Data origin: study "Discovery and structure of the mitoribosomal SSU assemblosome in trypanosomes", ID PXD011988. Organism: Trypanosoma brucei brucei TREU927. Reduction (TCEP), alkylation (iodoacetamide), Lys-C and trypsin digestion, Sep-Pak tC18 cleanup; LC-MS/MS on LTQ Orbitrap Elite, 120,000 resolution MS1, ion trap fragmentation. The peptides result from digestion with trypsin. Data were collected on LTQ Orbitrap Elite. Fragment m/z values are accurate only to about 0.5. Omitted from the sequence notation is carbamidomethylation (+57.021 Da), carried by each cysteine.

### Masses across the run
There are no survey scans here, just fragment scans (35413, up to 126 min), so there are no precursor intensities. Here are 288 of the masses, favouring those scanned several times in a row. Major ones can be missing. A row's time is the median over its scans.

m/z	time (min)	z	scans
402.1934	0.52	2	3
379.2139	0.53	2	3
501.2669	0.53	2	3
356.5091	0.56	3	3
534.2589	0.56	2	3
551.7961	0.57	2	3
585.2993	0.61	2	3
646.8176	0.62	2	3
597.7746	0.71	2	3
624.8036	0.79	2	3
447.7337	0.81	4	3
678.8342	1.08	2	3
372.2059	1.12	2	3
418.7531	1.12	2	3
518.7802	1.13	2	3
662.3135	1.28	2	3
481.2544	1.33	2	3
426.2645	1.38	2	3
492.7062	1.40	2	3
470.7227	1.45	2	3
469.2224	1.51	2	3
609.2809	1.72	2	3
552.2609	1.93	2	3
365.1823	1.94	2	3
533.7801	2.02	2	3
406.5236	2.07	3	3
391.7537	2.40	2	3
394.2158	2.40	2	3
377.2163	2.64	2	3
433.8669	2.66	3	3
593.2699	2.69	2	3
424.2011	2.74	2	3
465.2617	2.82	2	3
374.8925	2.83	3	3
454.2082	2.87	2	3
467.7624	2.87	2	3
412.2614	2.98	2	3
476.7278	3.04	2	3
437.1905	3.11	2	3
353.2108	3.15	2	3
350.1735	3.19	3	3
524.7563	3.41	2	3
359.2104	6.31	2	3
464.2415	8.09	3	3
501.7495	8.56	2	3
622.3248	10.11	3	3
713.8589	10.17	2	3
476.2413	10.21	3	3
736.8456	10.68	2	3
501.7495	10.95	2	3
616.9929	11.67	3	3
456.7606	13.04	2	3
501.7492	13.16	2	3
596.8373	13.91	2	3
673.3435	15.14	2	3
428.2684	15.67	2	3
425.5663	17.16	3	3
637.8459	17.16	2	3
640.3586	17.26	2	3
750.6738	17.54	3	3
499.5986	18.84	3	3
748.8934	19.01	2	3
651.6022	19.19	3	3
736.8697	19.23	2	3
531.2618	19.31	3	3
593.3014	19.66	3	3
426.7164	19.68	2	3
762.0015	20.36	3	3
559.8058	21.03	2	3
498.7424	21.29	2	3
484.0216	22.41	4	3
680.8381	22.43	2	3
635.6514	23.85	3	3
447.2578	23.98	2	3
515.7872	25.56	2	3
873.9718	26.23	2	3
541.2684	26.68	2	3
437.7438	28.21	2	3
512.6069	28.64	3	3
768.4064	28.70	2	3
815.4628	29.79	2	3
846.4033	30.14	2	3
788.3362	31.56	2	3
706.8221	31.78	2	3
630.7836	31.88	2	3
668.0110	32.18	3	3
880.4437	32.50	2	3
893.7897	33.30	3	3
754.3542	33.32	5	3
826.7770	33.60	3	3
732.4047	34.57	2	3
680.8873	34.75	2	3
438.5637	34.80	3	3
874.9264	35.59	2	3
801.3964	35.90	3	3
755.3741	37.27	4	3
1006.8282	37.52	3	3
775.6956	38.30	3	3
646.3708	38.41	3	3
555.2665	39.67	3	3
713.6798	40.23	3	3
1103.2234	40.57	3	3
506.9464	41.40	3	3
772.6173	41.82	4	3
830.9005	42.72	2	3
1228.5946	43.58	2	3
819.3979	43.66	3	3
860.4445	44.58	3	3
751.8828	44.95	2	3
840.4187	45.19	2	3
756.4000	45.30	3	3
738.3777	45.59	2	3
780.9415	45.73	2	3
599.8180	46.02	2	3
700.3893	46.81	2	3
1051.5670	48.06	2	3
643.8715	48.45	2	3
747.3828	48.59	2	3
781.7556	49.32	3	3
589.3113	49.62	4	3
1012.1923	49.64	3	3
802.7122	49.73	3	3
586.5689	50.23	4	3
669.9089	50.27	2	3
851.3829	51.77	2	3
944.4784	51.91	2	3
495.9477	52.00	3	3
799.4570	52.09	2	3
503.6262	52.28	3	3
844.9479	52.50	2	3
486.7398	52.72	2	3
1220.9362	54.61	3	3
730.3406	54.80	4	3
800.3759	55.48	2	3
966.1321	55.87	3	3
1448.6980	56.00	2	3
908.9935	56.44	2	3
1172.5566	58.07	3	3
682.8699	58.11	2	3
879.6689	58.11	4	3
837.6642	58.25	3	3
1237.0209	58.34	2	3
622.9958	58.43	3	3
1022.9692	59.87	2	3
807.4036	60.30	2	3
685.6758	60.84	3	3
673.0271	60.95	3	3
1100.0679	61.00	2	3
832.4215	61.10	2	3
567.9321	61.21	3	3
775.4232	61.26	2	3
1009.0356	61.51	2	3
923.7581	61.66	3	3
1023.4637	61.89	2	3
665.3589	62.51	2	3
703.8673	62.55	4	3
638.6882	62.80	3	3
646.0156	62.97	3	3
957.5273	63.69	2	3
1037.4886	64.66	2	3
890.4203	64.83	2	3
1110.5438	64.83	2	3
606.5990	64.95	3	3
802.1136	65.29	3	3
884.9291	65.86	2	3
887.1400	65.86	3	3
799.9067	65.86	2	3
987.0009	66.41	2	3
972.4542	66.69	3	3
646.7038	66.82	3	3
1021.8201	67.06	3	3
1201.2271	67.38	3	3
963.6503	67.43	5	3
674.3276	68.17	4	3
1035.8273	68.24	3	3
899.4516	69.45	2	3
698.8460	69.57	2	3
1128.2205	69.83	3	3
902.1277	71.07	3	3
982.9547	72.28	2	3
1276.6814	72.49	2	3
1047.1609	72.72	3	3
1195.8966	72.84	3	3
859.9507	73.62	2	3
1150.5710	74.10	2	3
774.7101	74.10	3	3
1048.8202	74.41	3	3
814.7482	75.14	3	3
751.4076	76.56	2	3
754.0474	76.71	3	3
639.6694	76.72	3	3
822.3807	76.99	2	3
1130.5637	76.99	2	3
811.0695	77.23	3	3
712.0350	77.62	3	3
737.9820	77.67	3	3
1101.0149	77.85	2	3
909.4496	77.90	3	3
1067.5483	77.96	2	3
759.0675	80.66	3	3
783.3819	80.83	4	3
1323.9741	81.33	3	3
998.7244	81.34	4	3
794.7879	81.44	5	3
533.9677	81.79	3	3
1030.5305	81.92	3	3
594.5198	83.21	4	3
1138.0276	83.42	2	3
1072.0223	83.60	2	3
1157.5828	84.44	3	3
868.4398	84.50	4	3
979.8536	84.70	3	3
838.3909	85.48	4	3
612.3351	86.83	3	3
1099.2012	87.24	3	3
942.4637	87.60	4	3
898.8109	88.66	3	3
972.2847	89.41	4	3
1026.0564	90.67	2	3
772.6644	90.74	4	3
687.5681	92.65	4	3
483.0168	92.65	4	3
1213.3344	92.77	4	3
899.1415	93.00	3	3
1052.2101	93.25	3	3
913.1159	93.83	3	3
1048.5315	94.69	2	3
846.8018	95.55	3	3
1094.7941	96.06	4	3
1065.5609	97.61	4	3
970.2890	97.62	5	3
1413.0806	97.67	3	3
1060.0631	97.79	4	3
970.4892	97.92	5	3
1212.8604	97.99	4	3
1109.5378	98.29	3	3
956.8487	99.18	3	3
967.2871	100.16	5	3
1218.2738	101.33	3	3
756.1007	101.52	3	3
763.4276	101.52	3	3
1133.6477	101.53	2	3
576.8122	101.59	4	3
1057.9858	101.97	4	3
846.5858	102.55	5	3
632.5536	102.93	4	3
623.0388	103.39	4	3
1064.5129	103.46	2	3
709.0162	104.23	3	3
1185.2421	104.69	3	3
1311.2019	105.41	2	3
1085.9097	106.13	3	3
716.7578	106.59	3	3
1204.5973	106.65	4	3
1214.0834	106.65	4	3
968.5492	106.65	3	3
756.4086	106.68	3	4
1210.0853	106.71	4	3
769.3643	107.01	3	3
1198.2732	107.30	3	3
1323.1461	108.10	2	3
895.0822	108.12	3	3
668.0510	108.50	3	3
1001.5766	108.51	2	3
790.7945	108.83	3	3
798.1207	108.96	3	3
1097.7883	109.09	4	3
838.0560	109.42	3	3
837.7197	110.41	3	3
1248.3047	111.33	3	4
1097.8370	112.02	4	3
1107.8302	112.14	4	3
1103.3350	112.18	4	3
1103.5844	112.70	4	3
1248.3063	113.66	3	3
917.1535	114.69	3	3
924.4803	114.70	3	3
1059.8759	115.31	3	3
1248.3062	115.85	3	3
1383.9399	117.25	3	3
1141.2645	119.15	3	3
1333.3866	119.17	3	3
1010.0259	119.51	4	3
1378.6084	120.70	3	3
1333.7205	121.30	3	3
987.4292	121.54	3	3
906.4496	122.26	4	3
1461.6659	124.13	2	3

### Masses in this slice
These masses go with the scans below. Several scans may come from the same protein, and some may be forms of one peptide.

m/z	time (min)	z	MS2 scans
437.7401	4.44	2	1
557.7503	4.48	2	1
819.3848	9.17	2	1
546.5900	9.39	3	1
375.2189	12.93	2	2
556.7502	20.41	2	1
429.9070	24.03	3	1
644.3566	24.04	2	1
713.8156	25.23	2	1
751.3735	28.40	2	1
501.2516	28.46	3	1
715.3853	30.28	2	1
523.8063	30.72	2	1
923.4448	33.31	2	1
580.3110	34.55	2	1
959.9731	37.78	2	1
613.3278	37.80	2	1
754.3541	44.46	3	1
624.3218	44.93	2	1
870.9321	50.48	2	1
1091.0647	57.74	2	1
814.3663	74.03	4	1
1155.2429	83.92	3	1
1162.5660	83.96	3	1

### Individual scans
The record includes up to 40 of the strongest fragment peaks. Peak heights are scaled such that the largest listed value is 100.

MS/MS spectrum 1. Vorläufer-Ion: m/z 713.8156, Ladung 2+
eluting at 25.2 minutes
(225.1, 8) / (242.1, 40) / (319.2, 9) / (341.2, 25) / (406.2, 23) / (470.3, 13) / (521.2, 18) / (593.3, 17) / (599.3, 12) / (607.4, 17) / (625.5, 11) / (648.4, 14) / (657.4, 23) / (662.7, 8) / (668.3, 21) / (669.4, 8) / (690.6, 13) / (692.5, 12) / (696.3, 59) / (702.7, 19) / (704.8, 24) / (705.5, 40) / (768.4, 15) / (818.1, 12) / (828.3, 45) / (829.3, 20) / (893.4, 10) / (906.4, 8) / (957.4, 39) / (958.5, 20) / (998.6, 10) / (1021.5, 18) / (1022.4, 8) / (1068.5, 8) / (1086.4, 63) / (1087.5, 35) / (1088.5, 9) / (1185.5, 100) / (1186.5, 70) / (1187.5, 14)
Likeliest peptide: LQVEECFDSGSR (very high)
From: RNA editing complex protein (Tb10.70.2100, Q38B91)
Peak identities: 225.1 (b2-NH3), 242.1 (b2), 319.2 (y3), 341.2 (b3), 406.2 (y4), 470.3 (b4), 521.2 (y5), 593.3 (y10++), 599.3 (b5), 648.4 (y11-H2O++), 657.4 (y11++), 668.3 (y6), 669.4 (y6 13C), 704.8 (precursor-H2O++), 828.3 (y7), 829.3 (y7 13C), 906.4 (b7), 957.4 (y8), 958.5 (y8 13C), 1021.5 (b8), 1022.4 (b8 13C), 1068.5 (y9-H2O), 1086.4 (y9), 1087.5 (y9 13C), 1185.5 (y10), 1186.5 (y10 13C)

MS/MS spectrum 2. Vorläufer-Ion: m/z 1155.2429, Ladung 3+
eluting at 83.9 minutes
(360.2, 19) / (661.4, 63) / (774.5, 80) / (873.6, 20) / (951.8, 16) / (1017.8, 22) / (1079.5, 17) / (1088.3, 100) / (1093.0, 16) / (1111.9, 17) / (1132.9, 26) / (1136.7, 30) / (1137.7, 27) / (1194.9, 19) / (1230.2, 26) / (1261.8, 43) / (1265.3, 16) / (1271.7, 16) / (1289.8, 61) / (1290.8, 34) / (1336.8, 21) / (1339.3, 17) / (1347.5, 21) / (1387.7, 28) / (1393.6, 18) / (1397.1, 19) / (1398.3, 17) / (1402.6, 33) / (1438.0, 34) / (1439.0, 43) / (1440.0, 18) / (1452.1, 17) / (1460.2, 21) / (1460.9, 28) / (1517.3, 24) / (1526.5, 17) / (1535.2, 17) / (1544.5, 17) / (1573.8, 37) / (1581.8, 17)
Likeliest peptide: TIPQEAMSFANVSQENLQTLEDGSVISTLGAGR (high)
From: Uncharacterized protein (Tb06.28P18.330, Q585Q1)
Peak identities: 360.2 (y4), 661.4 (y7), 774.5 (y8), 873.6 (y9), 1017.8 (y11), 1088.3 (y21++), 1132.9 (y12), 1194.9 (y23++), 1230.2 (y24++), 1261.8 (y13), 1271.7 (b12-H2O), 1289.8 (b12), 1290.8 (b12 13C), 1336.8 (b25-H2O++), 1347.5 (y26++), 1393.6 (b26-H2O++), 1402.6 (b26++), 1581.8 (b30++)

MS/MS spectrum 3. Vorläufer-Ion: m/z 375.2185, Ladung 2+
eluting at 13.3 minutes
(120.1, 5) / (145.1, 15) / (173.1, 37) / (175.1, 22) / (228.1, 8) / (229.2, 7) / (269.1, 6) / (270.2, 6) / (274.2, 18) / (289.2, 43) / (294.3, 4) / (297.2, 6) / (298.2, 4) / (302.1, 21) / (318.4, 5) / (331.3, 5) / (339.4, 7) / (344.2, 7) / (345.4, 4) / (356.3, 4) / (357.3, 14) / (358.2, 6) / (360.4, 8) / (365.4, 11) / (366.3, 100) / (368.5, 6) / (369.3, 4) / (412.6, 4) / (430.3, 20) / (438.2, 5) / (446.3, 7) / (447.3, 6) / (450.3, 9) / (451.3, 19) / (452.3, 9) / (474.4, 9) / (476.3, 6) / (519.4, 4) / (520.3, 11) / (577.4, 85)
Likeliest peptide: ATFGVVR (high)
From: Uncharacterized protein (Tb06.28P18.330, Q585Q1)
Peak identities: 120.1 (F immonium), 145.1 (a2), 173.1 (b2), 175.1 (y1), 274.2 (y2), 289.2 (y5++), 302.1 (b3-H2O), 356.3 (y3-NH3), 366.3 (precursor-H2O++), 430.3 (y4), 476.3 (b5), 577.4 (y5)

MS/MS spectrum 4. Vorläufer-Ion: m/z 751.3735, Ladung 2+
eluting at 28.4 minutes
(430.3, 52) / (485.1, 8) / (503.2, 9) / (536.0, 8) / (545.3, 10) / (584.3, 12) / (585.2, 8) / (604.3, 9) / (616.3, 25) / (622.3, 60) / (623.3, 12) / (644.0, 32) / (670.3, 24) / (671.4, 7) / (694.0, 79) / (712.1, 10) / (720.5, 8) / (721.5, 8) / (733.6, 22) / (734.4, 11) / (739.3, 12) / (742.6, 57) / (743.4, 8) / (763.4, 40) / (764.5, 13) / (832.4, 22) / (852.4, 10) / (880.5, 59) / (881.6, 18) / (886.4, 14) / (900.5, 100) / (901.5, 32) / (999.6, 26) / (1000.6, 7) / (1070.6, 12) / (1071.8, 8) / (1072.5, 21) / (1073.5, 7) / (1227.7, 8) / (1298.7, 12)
Likeliest peptide: NTSEAVHFADAALR (very high)
From: Uncharacterized protein (Tb06.28P18.330, Q585Q1)
Peak identities: 430.3 (y4), 485.1 (b5-H2O), 503.2 (b5), 536.0 (y10++), 545.3 (y5), 584.3 (b6-H2O), 616.3 (y6), 644.0 (y12++), 739.3 (b7), 742.6 (precursor-H2O++), 763.4 (y7), 764.5 (y7 13C), 886.4 (b8), 900.5 (y8), 901.5 (y8 13C), 999.6 (y9), 1000.6 (y9 13C), 1070.6 (y10), 1071.8 (y10 13C), 1072.5 (b10), 1073.5 (b10 13C)

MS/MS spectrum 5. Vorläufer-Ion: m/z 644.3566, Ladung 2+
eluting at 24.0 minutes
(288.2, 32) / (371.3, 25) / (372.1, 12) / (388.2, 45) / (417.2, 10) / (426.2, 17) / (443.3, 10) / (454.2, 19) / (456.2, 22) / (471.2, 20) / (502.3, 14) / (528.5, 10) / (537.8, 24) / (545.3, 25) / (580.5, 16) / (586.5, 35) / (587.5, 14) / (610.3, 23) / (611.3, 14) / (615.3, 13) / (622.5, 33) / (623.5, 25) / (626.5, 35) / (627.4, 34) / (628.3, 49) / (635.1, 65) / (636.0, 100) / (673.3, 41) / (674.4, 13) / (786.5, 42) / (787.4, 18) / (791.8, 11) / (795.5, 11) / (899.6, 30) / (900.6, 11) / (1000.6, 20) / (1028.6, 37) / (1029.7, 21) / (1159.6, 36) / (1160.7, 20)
Likeliest peptide: KMELLQQELR (very high)
From: Uncharacterized protein (Tb06.28P18.330, Q585Q1)
Peak identities: 288.2 (y2), 371.3 (b3-H2O), 417.2 (y3), 502.3 (b4), 545.3 (y4), 580.5 (y9++), 615.3 (b5), 635.1 (precursor-H2O++), 673.3 (y5), 674.4 (y5 13C), 786.5 (y6), 787.4 (y6 13C), 899.6 (y7), 900.6 (y7 13C), 1000.6 (b8), 1028.6 (y8), 1029.7 (y8 13C), 1159.6 (y9), 1160.7 (y9 13C)

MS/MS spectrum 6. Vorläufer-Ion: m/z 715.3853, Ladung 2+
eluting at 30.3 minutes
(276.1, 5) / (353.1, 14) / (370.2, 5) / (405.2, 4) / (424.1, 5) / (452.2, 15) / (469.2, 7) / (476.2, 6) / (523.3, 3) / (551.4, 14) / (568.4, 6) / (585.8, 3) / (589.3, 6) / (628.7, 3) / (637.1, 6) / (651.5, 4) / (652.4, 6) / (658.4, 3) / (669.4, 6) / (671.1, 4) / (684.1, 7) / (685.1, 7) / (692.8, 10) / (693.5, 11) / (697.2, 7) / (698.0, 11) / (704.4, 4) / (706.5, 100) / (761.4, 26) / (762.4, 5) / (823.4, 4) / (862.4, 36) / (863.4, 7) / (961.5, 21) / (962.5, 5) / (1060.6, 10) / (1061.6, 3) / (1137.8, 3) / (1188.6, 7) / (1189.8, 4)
Likeliest peptide: QLQVVTGDLAETR (very high)
From: Uncharacterized protein (Tb06.28P18.330, Q585Q1)
Peak identities: 276.1 (y2), 353.1 (b3-NH3), 370.2 (b3), 405.2 (y3), 452.2 (b4-NH3), 469.2 (b4), 476.2 (y4), 551.4 (b5-NH3), 568.4 (b5), 589.3 (y5), 652.4 (b6-NH3), 669.4 (b6), 704.4 (y6), 706.5 (precursor-H2O++), 761.4 (y7), 762.4 (y7 13C), 823.4 (b8-H2O), 862.4 (y8), 863.4 (y8 13C), 961.5 (y9), 962.5 (y9 13C), 1060.6 (y10), 1061.6 (y10 13C), 1188.6 (y11), 1189.8 (y11 13C)

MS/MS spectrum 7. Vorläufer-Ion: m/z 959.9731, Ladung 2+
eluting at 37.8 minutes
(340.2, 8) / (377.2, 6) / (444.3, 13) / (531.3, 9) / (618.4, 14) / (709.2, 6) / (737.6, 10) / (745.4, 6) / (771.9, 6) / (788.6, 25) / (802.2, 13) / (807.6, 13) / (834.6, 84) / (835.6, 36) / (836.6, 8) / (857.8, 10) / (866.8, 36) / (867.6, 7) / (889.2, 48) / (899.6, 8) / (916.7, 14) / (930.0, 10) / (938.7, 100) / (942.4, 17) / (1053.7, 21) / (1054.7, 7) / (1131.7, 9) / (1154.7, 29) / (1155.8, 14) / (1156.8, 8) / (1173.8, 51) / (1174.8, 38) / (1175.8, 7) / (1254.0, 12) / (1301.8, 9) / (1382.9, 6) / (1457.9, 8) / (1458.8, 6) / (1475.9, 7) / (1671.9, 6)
Likeliest peptide: none found

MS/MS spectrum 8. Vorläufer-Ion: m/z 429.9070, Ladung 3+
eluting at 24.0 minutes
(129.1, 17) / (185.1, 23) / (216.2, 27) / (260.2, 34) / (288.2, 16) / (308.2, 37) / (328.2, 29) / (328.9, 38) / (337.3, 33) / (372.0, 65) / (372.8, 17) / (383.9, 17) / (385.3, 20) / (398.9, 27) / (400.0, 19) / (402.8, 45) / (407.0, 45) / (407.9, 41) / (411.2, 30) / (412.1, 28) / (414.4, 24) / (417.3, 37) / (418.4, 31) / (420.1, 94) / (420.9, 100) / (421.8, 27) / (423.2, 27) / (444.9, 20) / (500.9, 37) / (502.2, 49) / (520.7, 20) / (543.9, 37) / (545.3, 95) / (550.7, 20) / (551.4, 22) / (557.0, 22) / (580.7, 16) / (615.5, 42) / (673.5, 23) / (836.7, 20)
The same neutral mass as scan 5, in a different charge state and at about the same time. Recurring here: scan 5's b4, b5, y2, y3, y4, y5 and y9++.
Likeliest peptide: KMELLQQELR (very high)
From: Uncharacterized protein (Tb06.28P18.330, Q585Q1)
Peak identities: 260.2 (b2), 288.2 (y2), 308.2 (b5++), 328.2 (y5-H2O++), 337.3 (y5++), 417.3 (y3), 500.9 (b8++), 502.2 (b4), 545.3 (y4), 580.7 (y9++), 615.5 (b5), 673.5 (y5)

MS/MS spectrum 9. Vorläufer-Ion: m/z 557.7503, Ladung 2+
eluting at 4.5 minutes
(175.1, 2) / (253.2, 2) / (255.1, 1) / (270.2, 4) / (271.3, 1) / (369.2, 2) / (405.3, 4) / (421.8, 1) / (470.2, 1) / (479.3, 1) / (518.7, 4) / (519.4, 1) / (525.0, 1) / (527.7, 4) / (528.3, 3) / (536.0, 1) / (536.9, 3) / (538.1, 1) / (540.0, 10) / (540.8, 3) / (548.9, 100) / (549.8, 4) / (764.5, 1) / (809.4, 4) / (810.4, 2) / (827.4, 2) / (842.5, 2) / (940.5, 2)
Likeliest peptide: no confident match

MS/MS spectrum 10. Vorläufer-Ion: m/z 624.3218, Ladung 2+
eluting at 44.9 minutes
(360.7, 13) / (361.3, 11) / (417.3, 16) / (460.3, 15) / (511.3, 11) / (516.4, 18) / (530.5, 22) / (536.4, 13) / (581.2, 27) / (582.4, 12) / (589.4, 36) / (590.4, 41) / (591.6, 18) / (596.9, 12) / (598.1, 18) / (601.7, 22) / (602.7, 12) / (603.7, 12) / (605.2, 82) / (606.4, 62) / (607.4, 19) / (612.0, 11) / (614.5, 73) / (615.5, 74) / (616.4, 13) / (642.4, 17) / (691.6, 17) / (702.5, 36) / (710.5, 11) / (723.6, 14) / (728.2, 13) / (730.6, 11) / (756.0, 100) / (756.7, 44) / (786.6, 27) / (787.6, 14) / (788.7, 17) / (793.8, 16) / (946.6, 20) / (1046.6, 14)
Likeliest peptide: SNGSSLLEVWR (high)
From: Uncharacterized protein (Tb06.28P18.330, Q585Q1)
Peak identities: 361.3 (y2), 460.3 (y3), 581.2 (y10++), 589.4 (y4), 615.5 (precursor-H2O++), 642.4 (b7-NH3), 702.5 (y5), 1046.6 (y9)

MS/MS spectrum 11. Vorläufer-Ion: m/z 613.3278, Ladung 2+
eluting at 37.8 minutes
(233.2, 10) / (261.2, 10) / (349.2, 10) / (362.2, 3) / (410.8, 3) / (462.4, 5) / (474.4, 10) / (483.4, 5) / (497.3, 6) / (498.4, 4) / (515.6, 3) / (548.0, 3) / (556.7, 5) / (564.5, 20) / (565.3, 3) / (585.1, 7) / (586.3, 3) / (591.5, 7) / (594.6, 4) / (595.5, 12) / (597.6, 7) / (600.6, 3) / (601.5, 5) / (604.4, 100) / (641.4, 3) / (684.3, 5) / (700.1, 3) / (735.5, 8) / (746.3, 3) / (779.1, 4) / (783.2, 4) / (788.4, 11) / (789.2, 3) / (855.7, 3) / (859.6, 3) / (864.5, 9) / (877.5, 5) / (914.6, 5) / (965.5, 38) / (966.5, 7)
Likeliest peptide: IFTECLLTTK (very high)
From: Uncharacterized protein (Tb06.28P18.330, Q585Q1)
Peak identities: 233.2 (a2), 261.2 (b2), 349.2 (y3), 362.2 (b3), 462.4 (y4), 474.4 (y8-H2O++), 483.4 (y8++), 604.4 (precursor-H2O++), 735.5 (y6), 746.3 (b6-H2O), 859.6 (b7-H2O), 864.5 (y7), 877.5 (b7), 965.5 (y8), 966.5 (y8 13C)

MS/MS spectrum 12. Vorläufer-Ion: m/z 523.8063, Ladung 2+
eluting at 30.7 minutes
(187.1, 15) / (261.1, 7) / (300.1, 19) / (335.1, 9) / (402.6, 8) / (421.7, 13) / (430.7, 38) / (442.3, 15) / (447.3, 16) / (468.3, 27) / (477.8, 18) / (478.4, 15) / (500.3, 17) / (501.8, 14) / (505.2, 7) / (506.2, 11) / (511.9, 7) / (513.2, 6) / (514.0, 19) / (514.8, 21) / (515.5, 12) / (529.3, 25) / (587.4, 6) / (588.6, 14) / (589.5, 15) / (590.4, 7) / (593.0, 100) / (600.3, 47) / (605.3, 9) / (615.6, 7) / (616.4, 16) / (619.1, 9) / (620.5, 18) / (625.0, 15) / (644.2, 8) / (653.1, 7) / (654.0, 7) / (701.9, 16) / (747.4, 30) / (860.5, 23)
Likeliest peptide: SVLFASPVAR (high)
From: Uncharacterized protein (Tb06.28P18.330, Q585Q1)
Peak identities: 187.1 (b2), 300.1 (b3), 430.7 (y8++), 442.3 (y4), 447.3 (b4), 500.3 (b5-H2O), 514.8 (precursor-H2O++), 529.3 (y5), 587.4 (b6-H2O), 600.3 (y6), 605.3 (b6), 747.4 (y7), 860.5 (y8)

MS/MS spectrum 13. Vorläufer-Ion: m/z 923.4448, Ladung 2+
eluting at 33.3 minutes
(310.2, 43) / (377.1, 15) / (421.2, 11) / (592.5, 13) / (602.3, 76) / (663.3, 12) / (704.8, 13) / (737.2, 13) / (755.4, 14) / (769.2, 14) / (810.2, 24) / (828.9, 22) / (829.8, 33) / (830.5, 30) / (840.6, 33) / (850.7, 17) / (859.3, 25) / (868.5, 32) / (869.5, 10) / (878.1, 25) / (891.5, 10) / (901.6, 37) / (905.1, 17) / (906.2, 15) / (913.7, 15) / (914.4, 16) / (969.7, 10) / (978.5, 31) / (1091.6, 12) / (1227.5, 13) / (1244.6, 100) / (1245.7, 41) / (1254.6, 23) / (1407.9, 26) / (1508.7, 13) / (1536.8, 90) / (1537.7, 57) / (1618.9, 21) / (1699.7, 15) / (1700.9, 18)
Likeliest peptide: RAPPGLYITCDYEYK (very high)
From: Uncharacterized protein (Tb06.28P18.330, Q585Q1)
Peak identities: 310.2 (y2), 421.2 (y3-H2O), 592.5 (b6), 602.3 (y4), 755.4 (b7), 769.2 (b13++), 810.2 (y13++), 840.6 (a8), 850.7 (b14++ or b8-H2O), 859.3 (y6-H2O), 868.5 (b8), 869.5 (b8 13C), 914.4 (precursor-H2O++), 969.7 (b9), 978.5 (y7), 1091.6 (y8), 1244.6 (b11), 1245.7 (b11 13C), 1254.6 (y9), 1407.9 (b12), 1536.8 (b13), 1537.7 (b13 13C), 1618.9 (y13), 1699.7 (b14), 1700.9 (b14 13C)

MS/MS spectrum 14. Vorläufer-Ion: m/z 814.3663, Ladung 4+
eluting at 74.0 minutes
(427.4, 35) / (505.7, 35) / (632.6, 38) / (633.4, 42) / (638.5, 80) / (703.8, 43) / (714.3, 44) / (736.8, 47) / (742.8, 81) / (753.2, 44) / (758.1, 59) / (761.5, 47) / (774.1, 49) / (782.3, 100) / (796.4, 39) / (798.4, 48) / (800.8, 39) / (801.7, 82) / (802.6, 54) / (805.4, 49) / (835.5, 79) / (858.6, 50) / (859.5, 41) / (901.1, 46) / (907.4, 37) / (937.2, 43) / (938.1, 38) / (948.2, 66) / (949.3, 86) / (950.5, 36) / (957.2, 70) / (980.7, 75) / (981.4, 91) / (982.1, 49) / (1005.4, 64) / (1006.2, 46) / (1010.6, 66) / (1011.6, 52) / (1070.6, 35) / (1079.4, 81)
Likeliest peptide: unidentified

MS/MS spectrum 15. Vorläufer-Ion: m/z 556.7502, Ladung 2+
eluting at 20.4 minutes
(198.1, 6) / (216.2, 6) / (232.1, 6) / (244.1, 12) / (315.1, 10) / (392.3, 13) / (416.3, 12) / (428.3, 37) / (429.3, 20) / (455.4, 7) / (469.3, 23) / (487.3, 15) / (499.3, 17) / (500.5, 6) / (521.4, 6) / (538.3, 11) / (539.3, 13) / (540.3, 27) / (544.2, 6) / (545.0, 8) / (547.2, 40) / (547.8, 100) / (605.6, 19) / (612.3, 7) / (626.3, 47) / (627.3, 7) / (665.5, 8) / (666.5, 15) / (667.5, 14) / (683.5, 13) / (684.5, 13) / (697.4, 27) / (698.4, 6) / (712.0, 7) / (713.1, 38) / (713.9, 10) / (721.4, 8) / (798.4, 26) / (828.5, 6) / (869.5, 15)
Likeliest peptide: GWATAAYCGR (very high)
From: Uncharacterized protein (Tb06.28P18.330, Q585Q1)
Peak identities: 216.2 (a2), 232.1 (y2), 244.1 (b2), 315.1 (b3), 392.3 (y3), 416.3 (b4), 469.3 (b5-H2O), 487.3 (b5), 538.3 (y4-NH3), 540.3 (b6-H2O), 547.8 (precursor-H2O++), 626.3 (y5), 627.3 (y5 13C), 697.4 (y6), 698.4 (y6 13C), 721.4 (b7), 798.4 (y7), 869.5 (y8)

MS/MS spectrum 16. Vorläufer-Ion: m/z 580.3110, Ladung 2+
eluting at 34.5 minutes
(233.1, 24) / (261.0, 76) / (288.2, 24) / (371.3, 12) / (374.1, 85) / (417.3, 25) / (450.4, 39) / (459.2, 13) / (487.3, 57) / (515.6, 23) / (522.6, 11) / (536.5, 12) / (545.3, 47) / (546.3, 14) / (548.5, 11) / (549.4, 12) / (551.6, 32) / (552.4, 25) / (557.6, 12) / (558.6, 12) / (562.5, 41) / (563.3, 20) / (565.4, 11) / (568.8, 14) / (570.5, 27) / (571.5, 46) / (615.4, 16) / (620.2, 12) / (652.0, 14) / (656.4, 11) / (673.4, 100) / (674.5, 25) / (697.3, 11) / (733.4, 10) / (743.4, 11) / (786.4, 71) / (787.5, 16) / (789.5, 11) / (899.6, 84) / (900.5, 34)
Against scan 5, the neutral mass is about 128.09 Da lighter. The peaks in common include that scan's y2, y3, y4, y5, y6 and y7. Shifted by that mass: scan 5's b4 to 374.1 (b3 here), b5 to 487.3 (b4 here).
Likeliest peptide: MELLQQELR (very high)
From: Uncharacterized protein (Tb06.28P18.330, Q585Q1)
Peak identities: 233.1 (a2), 261.0 (b2), 288.2 (y2), 374.1 (b3), 417.3 (y3), 450.4 (y7++), 459.2 (a4), 487.3 (b4), 545.3 (y4), 546.3 (y4 13C), 571.5 (precursor-H2O++), 615.4 (b5), 656.4 (y5-NH3), 673.4 (y5), 674.5 (y5 13C), 743.4 (b6), 786.4 (y6), 787.5 (y6 13C), 899.6 (y7), 900.5 (y7 13C)

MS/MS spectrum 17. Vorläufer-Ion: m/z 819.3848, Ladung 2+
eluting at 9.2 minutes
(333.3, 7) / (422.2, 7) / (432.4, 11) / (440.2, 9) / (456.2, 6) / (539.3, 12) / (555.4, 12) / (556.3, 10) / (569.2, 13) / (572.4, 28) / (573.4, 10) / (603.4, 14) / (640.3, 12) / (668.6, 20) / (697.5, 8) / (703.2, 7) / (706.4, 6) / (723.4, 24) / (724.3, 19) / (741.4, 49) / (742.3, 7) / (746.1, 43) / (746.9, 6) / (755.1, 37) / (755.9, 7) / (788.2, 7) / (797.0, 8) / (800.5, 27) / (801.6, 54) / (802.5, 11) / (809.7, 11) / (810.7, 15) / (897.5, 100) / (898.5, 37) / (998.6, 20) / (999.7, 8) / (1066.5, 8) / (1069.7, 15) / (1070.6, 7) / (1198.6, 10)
Likeliest peptide: NTSHEATPPMPSGPSK (very high)
From: Uncharacterized protein (Tb06.28P18.330, Q585Q1)
Peak identities: 422.2 (b4-H2O), 440.2 (b4), 555.4 (y6-NH3), 569.2 (b5), 572.4 (y6), 573.4 (y6 13C), 640.3 (b6), 668.6 (y13++), 723.4 (b7-H2O), 741.4 (b7), 742.3 (b7 13C), 800.5 (y8), 810.7 (precursor-H2O++), 897.5 (y9), 898.5 (y9 13C), 998.6 (y10), 999.7 (y10 13C), 1066.5 (b10), 1069.7 (y11), 1070.6 (y11 13C), 1198.6 (y12)

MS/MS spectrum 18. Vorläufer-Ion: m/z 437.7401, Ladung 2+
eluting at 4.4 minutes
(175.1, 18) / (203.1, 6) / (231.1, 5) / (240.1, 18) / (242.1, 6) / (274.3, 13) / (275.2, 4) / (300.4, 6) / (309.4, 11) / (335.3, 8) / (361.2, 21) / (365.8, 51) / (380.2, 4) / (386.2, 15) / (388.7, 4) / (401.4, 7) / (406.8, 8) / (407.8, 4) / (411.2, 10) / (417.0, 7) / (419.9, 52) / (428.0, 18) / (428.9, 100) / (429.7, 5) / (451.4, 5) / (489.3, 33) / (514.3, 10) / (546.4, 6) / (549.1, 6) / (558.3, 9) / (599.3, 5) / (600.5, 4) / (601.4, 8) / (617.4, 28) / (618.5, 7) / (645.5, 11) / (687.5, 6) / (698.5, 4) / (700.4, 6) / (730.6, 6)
Likeliest peptide: GSLQQSVR (very high)
From: Uncharacterized protein (Tb06.28P18.330, Q585Q1)
Peak identities: 175.1 (y1), 240.1 (b3-H2O), 274.3 (y2), 309.4 (y5++), 361.2 (y3), 365.8 (y6++), 386.2 (b4), 428.9 (precursor-H2O++), 489.3 (y4), 514.3 (b5), 599.3 (y5-H2O), 601.4 (b6), 617.4 (y5), 618.5 (y5 13C), 700.4 (b7), 730.6 (y6)

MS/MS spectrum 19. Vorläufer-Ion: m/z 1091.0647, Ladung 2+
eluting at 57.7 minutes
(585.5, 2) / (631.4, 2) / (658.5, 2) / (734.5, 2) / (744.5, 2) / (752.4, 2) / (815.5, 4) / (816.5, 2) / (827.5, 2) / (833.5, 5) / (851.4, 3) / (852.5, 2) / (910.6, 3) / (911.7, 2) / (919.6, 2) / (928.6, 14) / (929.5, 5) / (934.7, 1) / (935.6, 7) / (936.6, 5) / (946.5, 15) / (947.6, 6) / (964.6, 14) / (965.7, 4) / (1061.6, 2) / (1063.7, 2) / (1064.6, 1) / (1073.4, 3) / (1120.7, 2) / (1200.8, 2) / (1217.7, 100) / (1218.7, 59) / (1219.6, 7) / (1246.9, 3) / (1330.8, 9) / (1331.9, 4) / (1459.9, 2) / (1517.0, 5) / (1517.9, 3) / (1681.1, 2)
Likeliest peptide: VLTTSYGEIPGGAGGYLEQLR (high)
From: Uncharacterized protein (Tb06.28P18.330, Q585Q1)
Peak identities: 658.5 (y5), 833.5 (b8-H2O), 851.4 (b8), 852.5 (b8 13C), 935.6 (y8), 946.5 (b9-H2O), 964.6 (b9), 965.7 (b9 13C), 1061.6 (b10), 1217.7 (y12), 1218.7 (y12 13C), 1246.9 (b13), 1330.8 (y13), 1331.9 (y13 13C), 1459.9 (y14), 1517.0 (y15), 1517.9 (y15 13C)

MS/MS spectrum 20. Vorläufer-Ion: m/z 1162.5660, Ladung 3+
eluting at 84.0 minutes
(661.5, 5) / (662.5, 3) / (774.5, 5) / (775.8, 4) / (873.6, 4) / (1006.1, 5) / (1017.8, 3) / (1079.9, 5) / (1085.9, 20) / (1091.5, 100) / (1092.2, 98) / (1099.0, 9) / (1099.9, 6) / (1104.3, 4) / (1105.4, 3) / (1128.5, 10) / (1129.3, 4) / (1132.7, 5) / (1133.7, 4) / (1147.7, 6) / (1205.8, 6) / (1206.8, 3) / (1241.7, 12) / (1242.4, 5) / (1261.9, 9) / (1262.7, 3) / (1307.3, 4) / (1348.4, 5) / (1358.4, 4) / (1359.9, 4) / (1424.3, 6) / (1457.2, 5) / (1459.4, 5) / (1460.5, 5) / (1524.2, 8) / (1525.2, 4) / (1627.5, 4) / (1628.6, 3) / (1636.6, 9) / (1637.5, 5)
Likeliest peptide: TIPQEAMSFANVSQENLQTLEDGSVISTLGAGR plus a sodium ion in place of a proton (+21.982 Da), site not determined (low)
From: Uncharacterized protein (Tb06.28P18.330, Q585Q1), if the peptide is right
Peak identities: 661.5 (y7), 774.5 (y8), 873.6 (y9), 1006.1 (b18++), 1017.8 (y11), 1099.0 (y21++), 1132.7 (y12), 1133.7 (y12 13C), 1205.8 (y23++), 1261.9 (y13), 1262.7 (y13 13C), 1307.3 (b24++), 1358.4 (y26++), 1459.4 (y28++), 1524.2 (y29++), 1636.6 (y31++)

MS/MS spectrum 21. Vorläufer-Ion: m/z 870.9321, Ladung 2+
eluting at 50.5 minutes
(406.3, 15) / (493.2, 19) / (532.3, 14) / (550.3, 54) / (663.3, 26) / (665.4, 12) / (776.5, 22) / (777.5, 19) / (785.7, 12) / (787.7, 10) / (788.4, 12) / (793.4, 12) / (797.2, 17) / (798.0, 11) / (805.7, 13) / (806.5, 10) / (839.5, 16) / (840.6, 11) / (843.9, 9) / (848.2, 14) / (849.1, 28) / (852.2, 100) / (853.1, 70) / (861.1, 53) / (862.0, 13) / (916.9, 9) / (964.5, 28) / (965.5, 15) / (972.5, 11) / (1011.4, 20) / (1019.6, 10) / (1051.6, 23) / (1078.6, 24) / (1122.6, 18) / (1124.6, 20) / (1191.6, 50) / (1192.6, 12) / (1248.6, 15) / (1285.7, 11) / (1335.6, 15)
Likeliest peptide: AVDVAYASGMLLGSGSSR (very high)
From: RNA editing complex protein (Tb10.70.2100, Q38B91)
Peak identities: 406.3 (y4), 493.2 (y5), 532.3 (y6-H2O), 550.3 (y6), 663.3 (y7), 776.5 (y8), 964.5 (y10), 965.5 (b10), 1051.6 (y11), 1078.6 (b11), 1122.6 (y12), 1191.6 (b12), 1192.6 (b12 13C), 1248.6 (b13), 1285.7 (y13), 1335.6 (b14)

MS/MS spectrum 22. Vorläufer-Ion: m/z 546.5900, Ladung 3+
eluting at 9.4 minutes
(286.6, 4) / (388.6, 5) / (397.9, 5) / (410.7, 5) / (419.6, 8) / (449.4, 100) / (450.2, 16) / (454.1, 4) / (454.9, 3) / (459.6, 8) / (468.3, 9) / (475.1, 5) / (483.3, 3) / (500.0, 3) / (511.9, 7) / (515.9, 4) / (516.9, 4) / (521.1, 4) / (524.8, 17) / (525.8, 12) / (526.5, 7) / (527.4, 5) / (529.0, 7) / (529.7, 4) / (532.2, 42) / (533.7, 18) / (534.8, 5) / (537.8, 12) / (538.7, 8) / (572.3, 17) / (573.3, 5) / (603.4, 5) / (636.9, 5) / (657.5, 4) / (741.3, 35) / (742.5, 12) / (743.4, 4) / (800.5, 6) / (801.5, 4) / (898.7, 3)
Same neutral mass as scan 17, in a different charge state and at about the same time. Shared peaks include that scan's b7, y6 and y8.
Likeliest peptide: NTSHEATPPMPSGPSK (high)
From: Uncharacterized protein (Tb06.28P18.330, Q585Q1)
Peak identities: 419.6 (b8++), 449.4 (y9++), 468.3 (b9++), 500.0 (y10++), 524.8 (b10-H2O++), 533.7 (b10++), 572.3 (y6), 573.3 (y6 13C), 741.3 (b7), 742.5 (b7 13C), 800.5 (y8)

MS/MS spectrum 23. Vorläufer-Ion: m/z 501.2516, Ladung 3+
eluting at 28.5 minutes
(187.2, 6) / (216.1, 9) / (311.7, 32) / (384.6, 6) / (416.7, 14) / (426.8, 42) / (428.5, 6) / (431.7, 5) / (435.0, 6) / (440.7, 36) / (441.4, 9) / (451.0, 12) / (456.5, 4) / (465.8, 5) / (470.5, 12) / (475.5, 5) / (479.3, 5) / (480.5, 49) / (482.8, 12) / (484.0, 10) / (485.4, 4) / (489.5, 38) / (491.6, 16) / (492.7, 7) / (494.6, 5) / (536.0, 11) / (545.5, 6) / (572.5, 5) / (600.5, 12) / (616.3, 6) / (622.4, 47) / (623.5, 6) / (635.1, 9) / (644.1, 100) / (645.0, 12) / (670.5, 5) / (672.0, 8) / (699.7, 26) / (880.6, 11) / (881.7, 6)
The same neutral mass as scan 4, at another charge and at about the same time. The peaks in common include that scan's y6, y10++ and y12++.
Likeliest peptide: NTSEAVHFADAALR (very high)
From: Uncharacterized protein (Tb06.28P18.330, Q585Q1)
Peak identities: 216.1 (b2), 451.0 (y8++), 470.5 (b9-H2O++), 479.3 (b9++), 536.0 (y10++), 572.5 (b11++), 600.5 (y11++), 616.3 (y6), 644.1 (y12++)

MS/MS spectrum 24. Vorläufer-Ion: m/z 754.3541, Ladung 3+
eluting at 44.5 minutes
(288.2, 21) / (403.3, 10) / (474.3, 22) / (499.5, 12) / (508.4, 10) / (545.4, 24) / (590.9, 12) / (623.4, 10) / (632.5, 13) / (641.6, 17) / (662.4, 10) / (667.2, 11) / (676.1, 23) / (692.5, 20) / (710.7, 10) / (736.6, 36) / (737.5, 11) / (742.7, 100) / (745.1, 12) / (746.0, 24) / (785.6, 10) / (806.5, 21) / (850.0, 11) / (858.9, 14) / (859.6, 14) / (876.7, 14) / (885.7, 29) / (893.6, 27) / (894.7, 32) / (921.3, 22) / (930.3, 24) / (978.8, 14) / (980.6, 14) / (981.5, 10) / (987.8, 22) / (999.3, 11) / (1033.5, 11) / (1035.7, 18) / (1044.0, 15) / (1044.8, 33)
Likeliest peptide: GTTHFSETTAFTSSNFAADLR (very high)
From: RNA editing complex protein (Tb10.70.2100, Q38B91)
Peak identities: 288.2 (y2), 403.3 (y3), 474.3 (y4), 508.4 (b10-H2O++), 545.4 (y5), 590.9 (b11++), 632.5 (b12-H2O++), 641.6 (b12++ or y12-H2O++), 676.1 (b13-H2O++), 692.5 (y6), 742.7 (y14-H2O++), 785.6 (b15++), 806.5 (y7), 885.7 (b17-H2O++), 893.6 (y8), 894.7 (b17++), 930.3 (b18++), 980.6 (y9), 981.5 (y9 13C), 987.8 (b19++), 1033.5 (b10)

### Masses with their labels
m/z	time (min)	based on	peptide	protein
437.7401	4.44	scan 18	GSLQQSVR	Tb06.28P18.330
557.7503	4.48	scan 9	unknown	-
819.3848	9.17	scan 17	NTSHEATPPMPSGPSK	Tb06.28P18.330
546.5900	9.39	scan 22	NTSHEATPPMPSGPSK	Tb06.28P18.330
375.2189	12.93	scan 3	ATFGVVR	Tb06.28P18.330
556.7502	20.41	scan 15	GWATAAYCGR	Tb06.28P18.330
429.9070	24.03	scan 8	KMELLQQELR	Tb06.28P18.330
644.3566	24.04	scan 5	KMELLQQELR	Tb06.28P18.330
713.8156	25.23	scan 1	LQVEECFDSGSR	RNA editing complex protein (Q38B91)
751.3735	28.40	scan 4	NTSEAVHFADAALR	Tb06.28P18.330
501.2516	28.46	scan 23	NTSEAVHFADAALR	Tb06.28P18.330
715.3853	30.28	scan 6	QLQVVTGDLAETR	Tb06.28P18.330
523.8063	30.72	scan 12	SVLFASPVAR	Tb06.28P18.330
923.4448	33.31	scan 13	RAPPGLYITCDYEYK	Tb06.28P18.330
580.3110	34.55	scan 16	MELLQQELR	Tb06.28P18.330
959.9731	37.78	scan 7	unknown	-
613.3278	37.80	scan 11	IFTECLLTTK	Tb06.28P18.330
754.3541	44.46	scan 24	GTTHFSETTAFTSSNFAADLR	RNA editing complex protein (Q38B91)
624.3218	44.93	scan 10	SNGSSLLEVWR	Tb06.28P18.330
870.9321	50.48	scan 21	AVDVAYASGMLLGSGSSR	RNA editing complex protein (Q38B91)
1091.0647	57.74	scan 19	VLTTSYGEIPGGAGGYLEQLR	Tb06.28P18.330
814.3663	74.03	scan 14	unknown	-
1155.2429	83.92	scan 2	TIPQEAMSFANVSQENLQTLEDGSVISTLGAGR	Tb06.28P18.330
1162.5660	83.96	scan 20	TIPQEAMSFANVSQENLQTLEDGSVISTLGAGR with a sodium ion in place of a proton (+21.982 Da) (unlocalised) (only a guess)	Tb06.28P18.330, if the peptide is right

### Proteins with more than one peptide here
- Scans 1, 21 and 24: 3 peptides of RNA editing complex protein (Tb10.70.2100, Q38B91). These scans cover residues 18-56 and 181-192 of its 218 residues.
- Scans 2, 3, 4, 5, 6, 8, 10, 11, 12, 13, 15, 16, 17, 18, 19, 22 and 23: 14 peptides of Uncharacterized protein (Tb06.28P18.330, Q585Q1). These scans cover residues 10-17, 28-42, 82-105, 177-222, 288-298, 319-339, 375-384, 399-408, 428-443 and 494-510 of its 514 residues. Scan 20 may belong here too.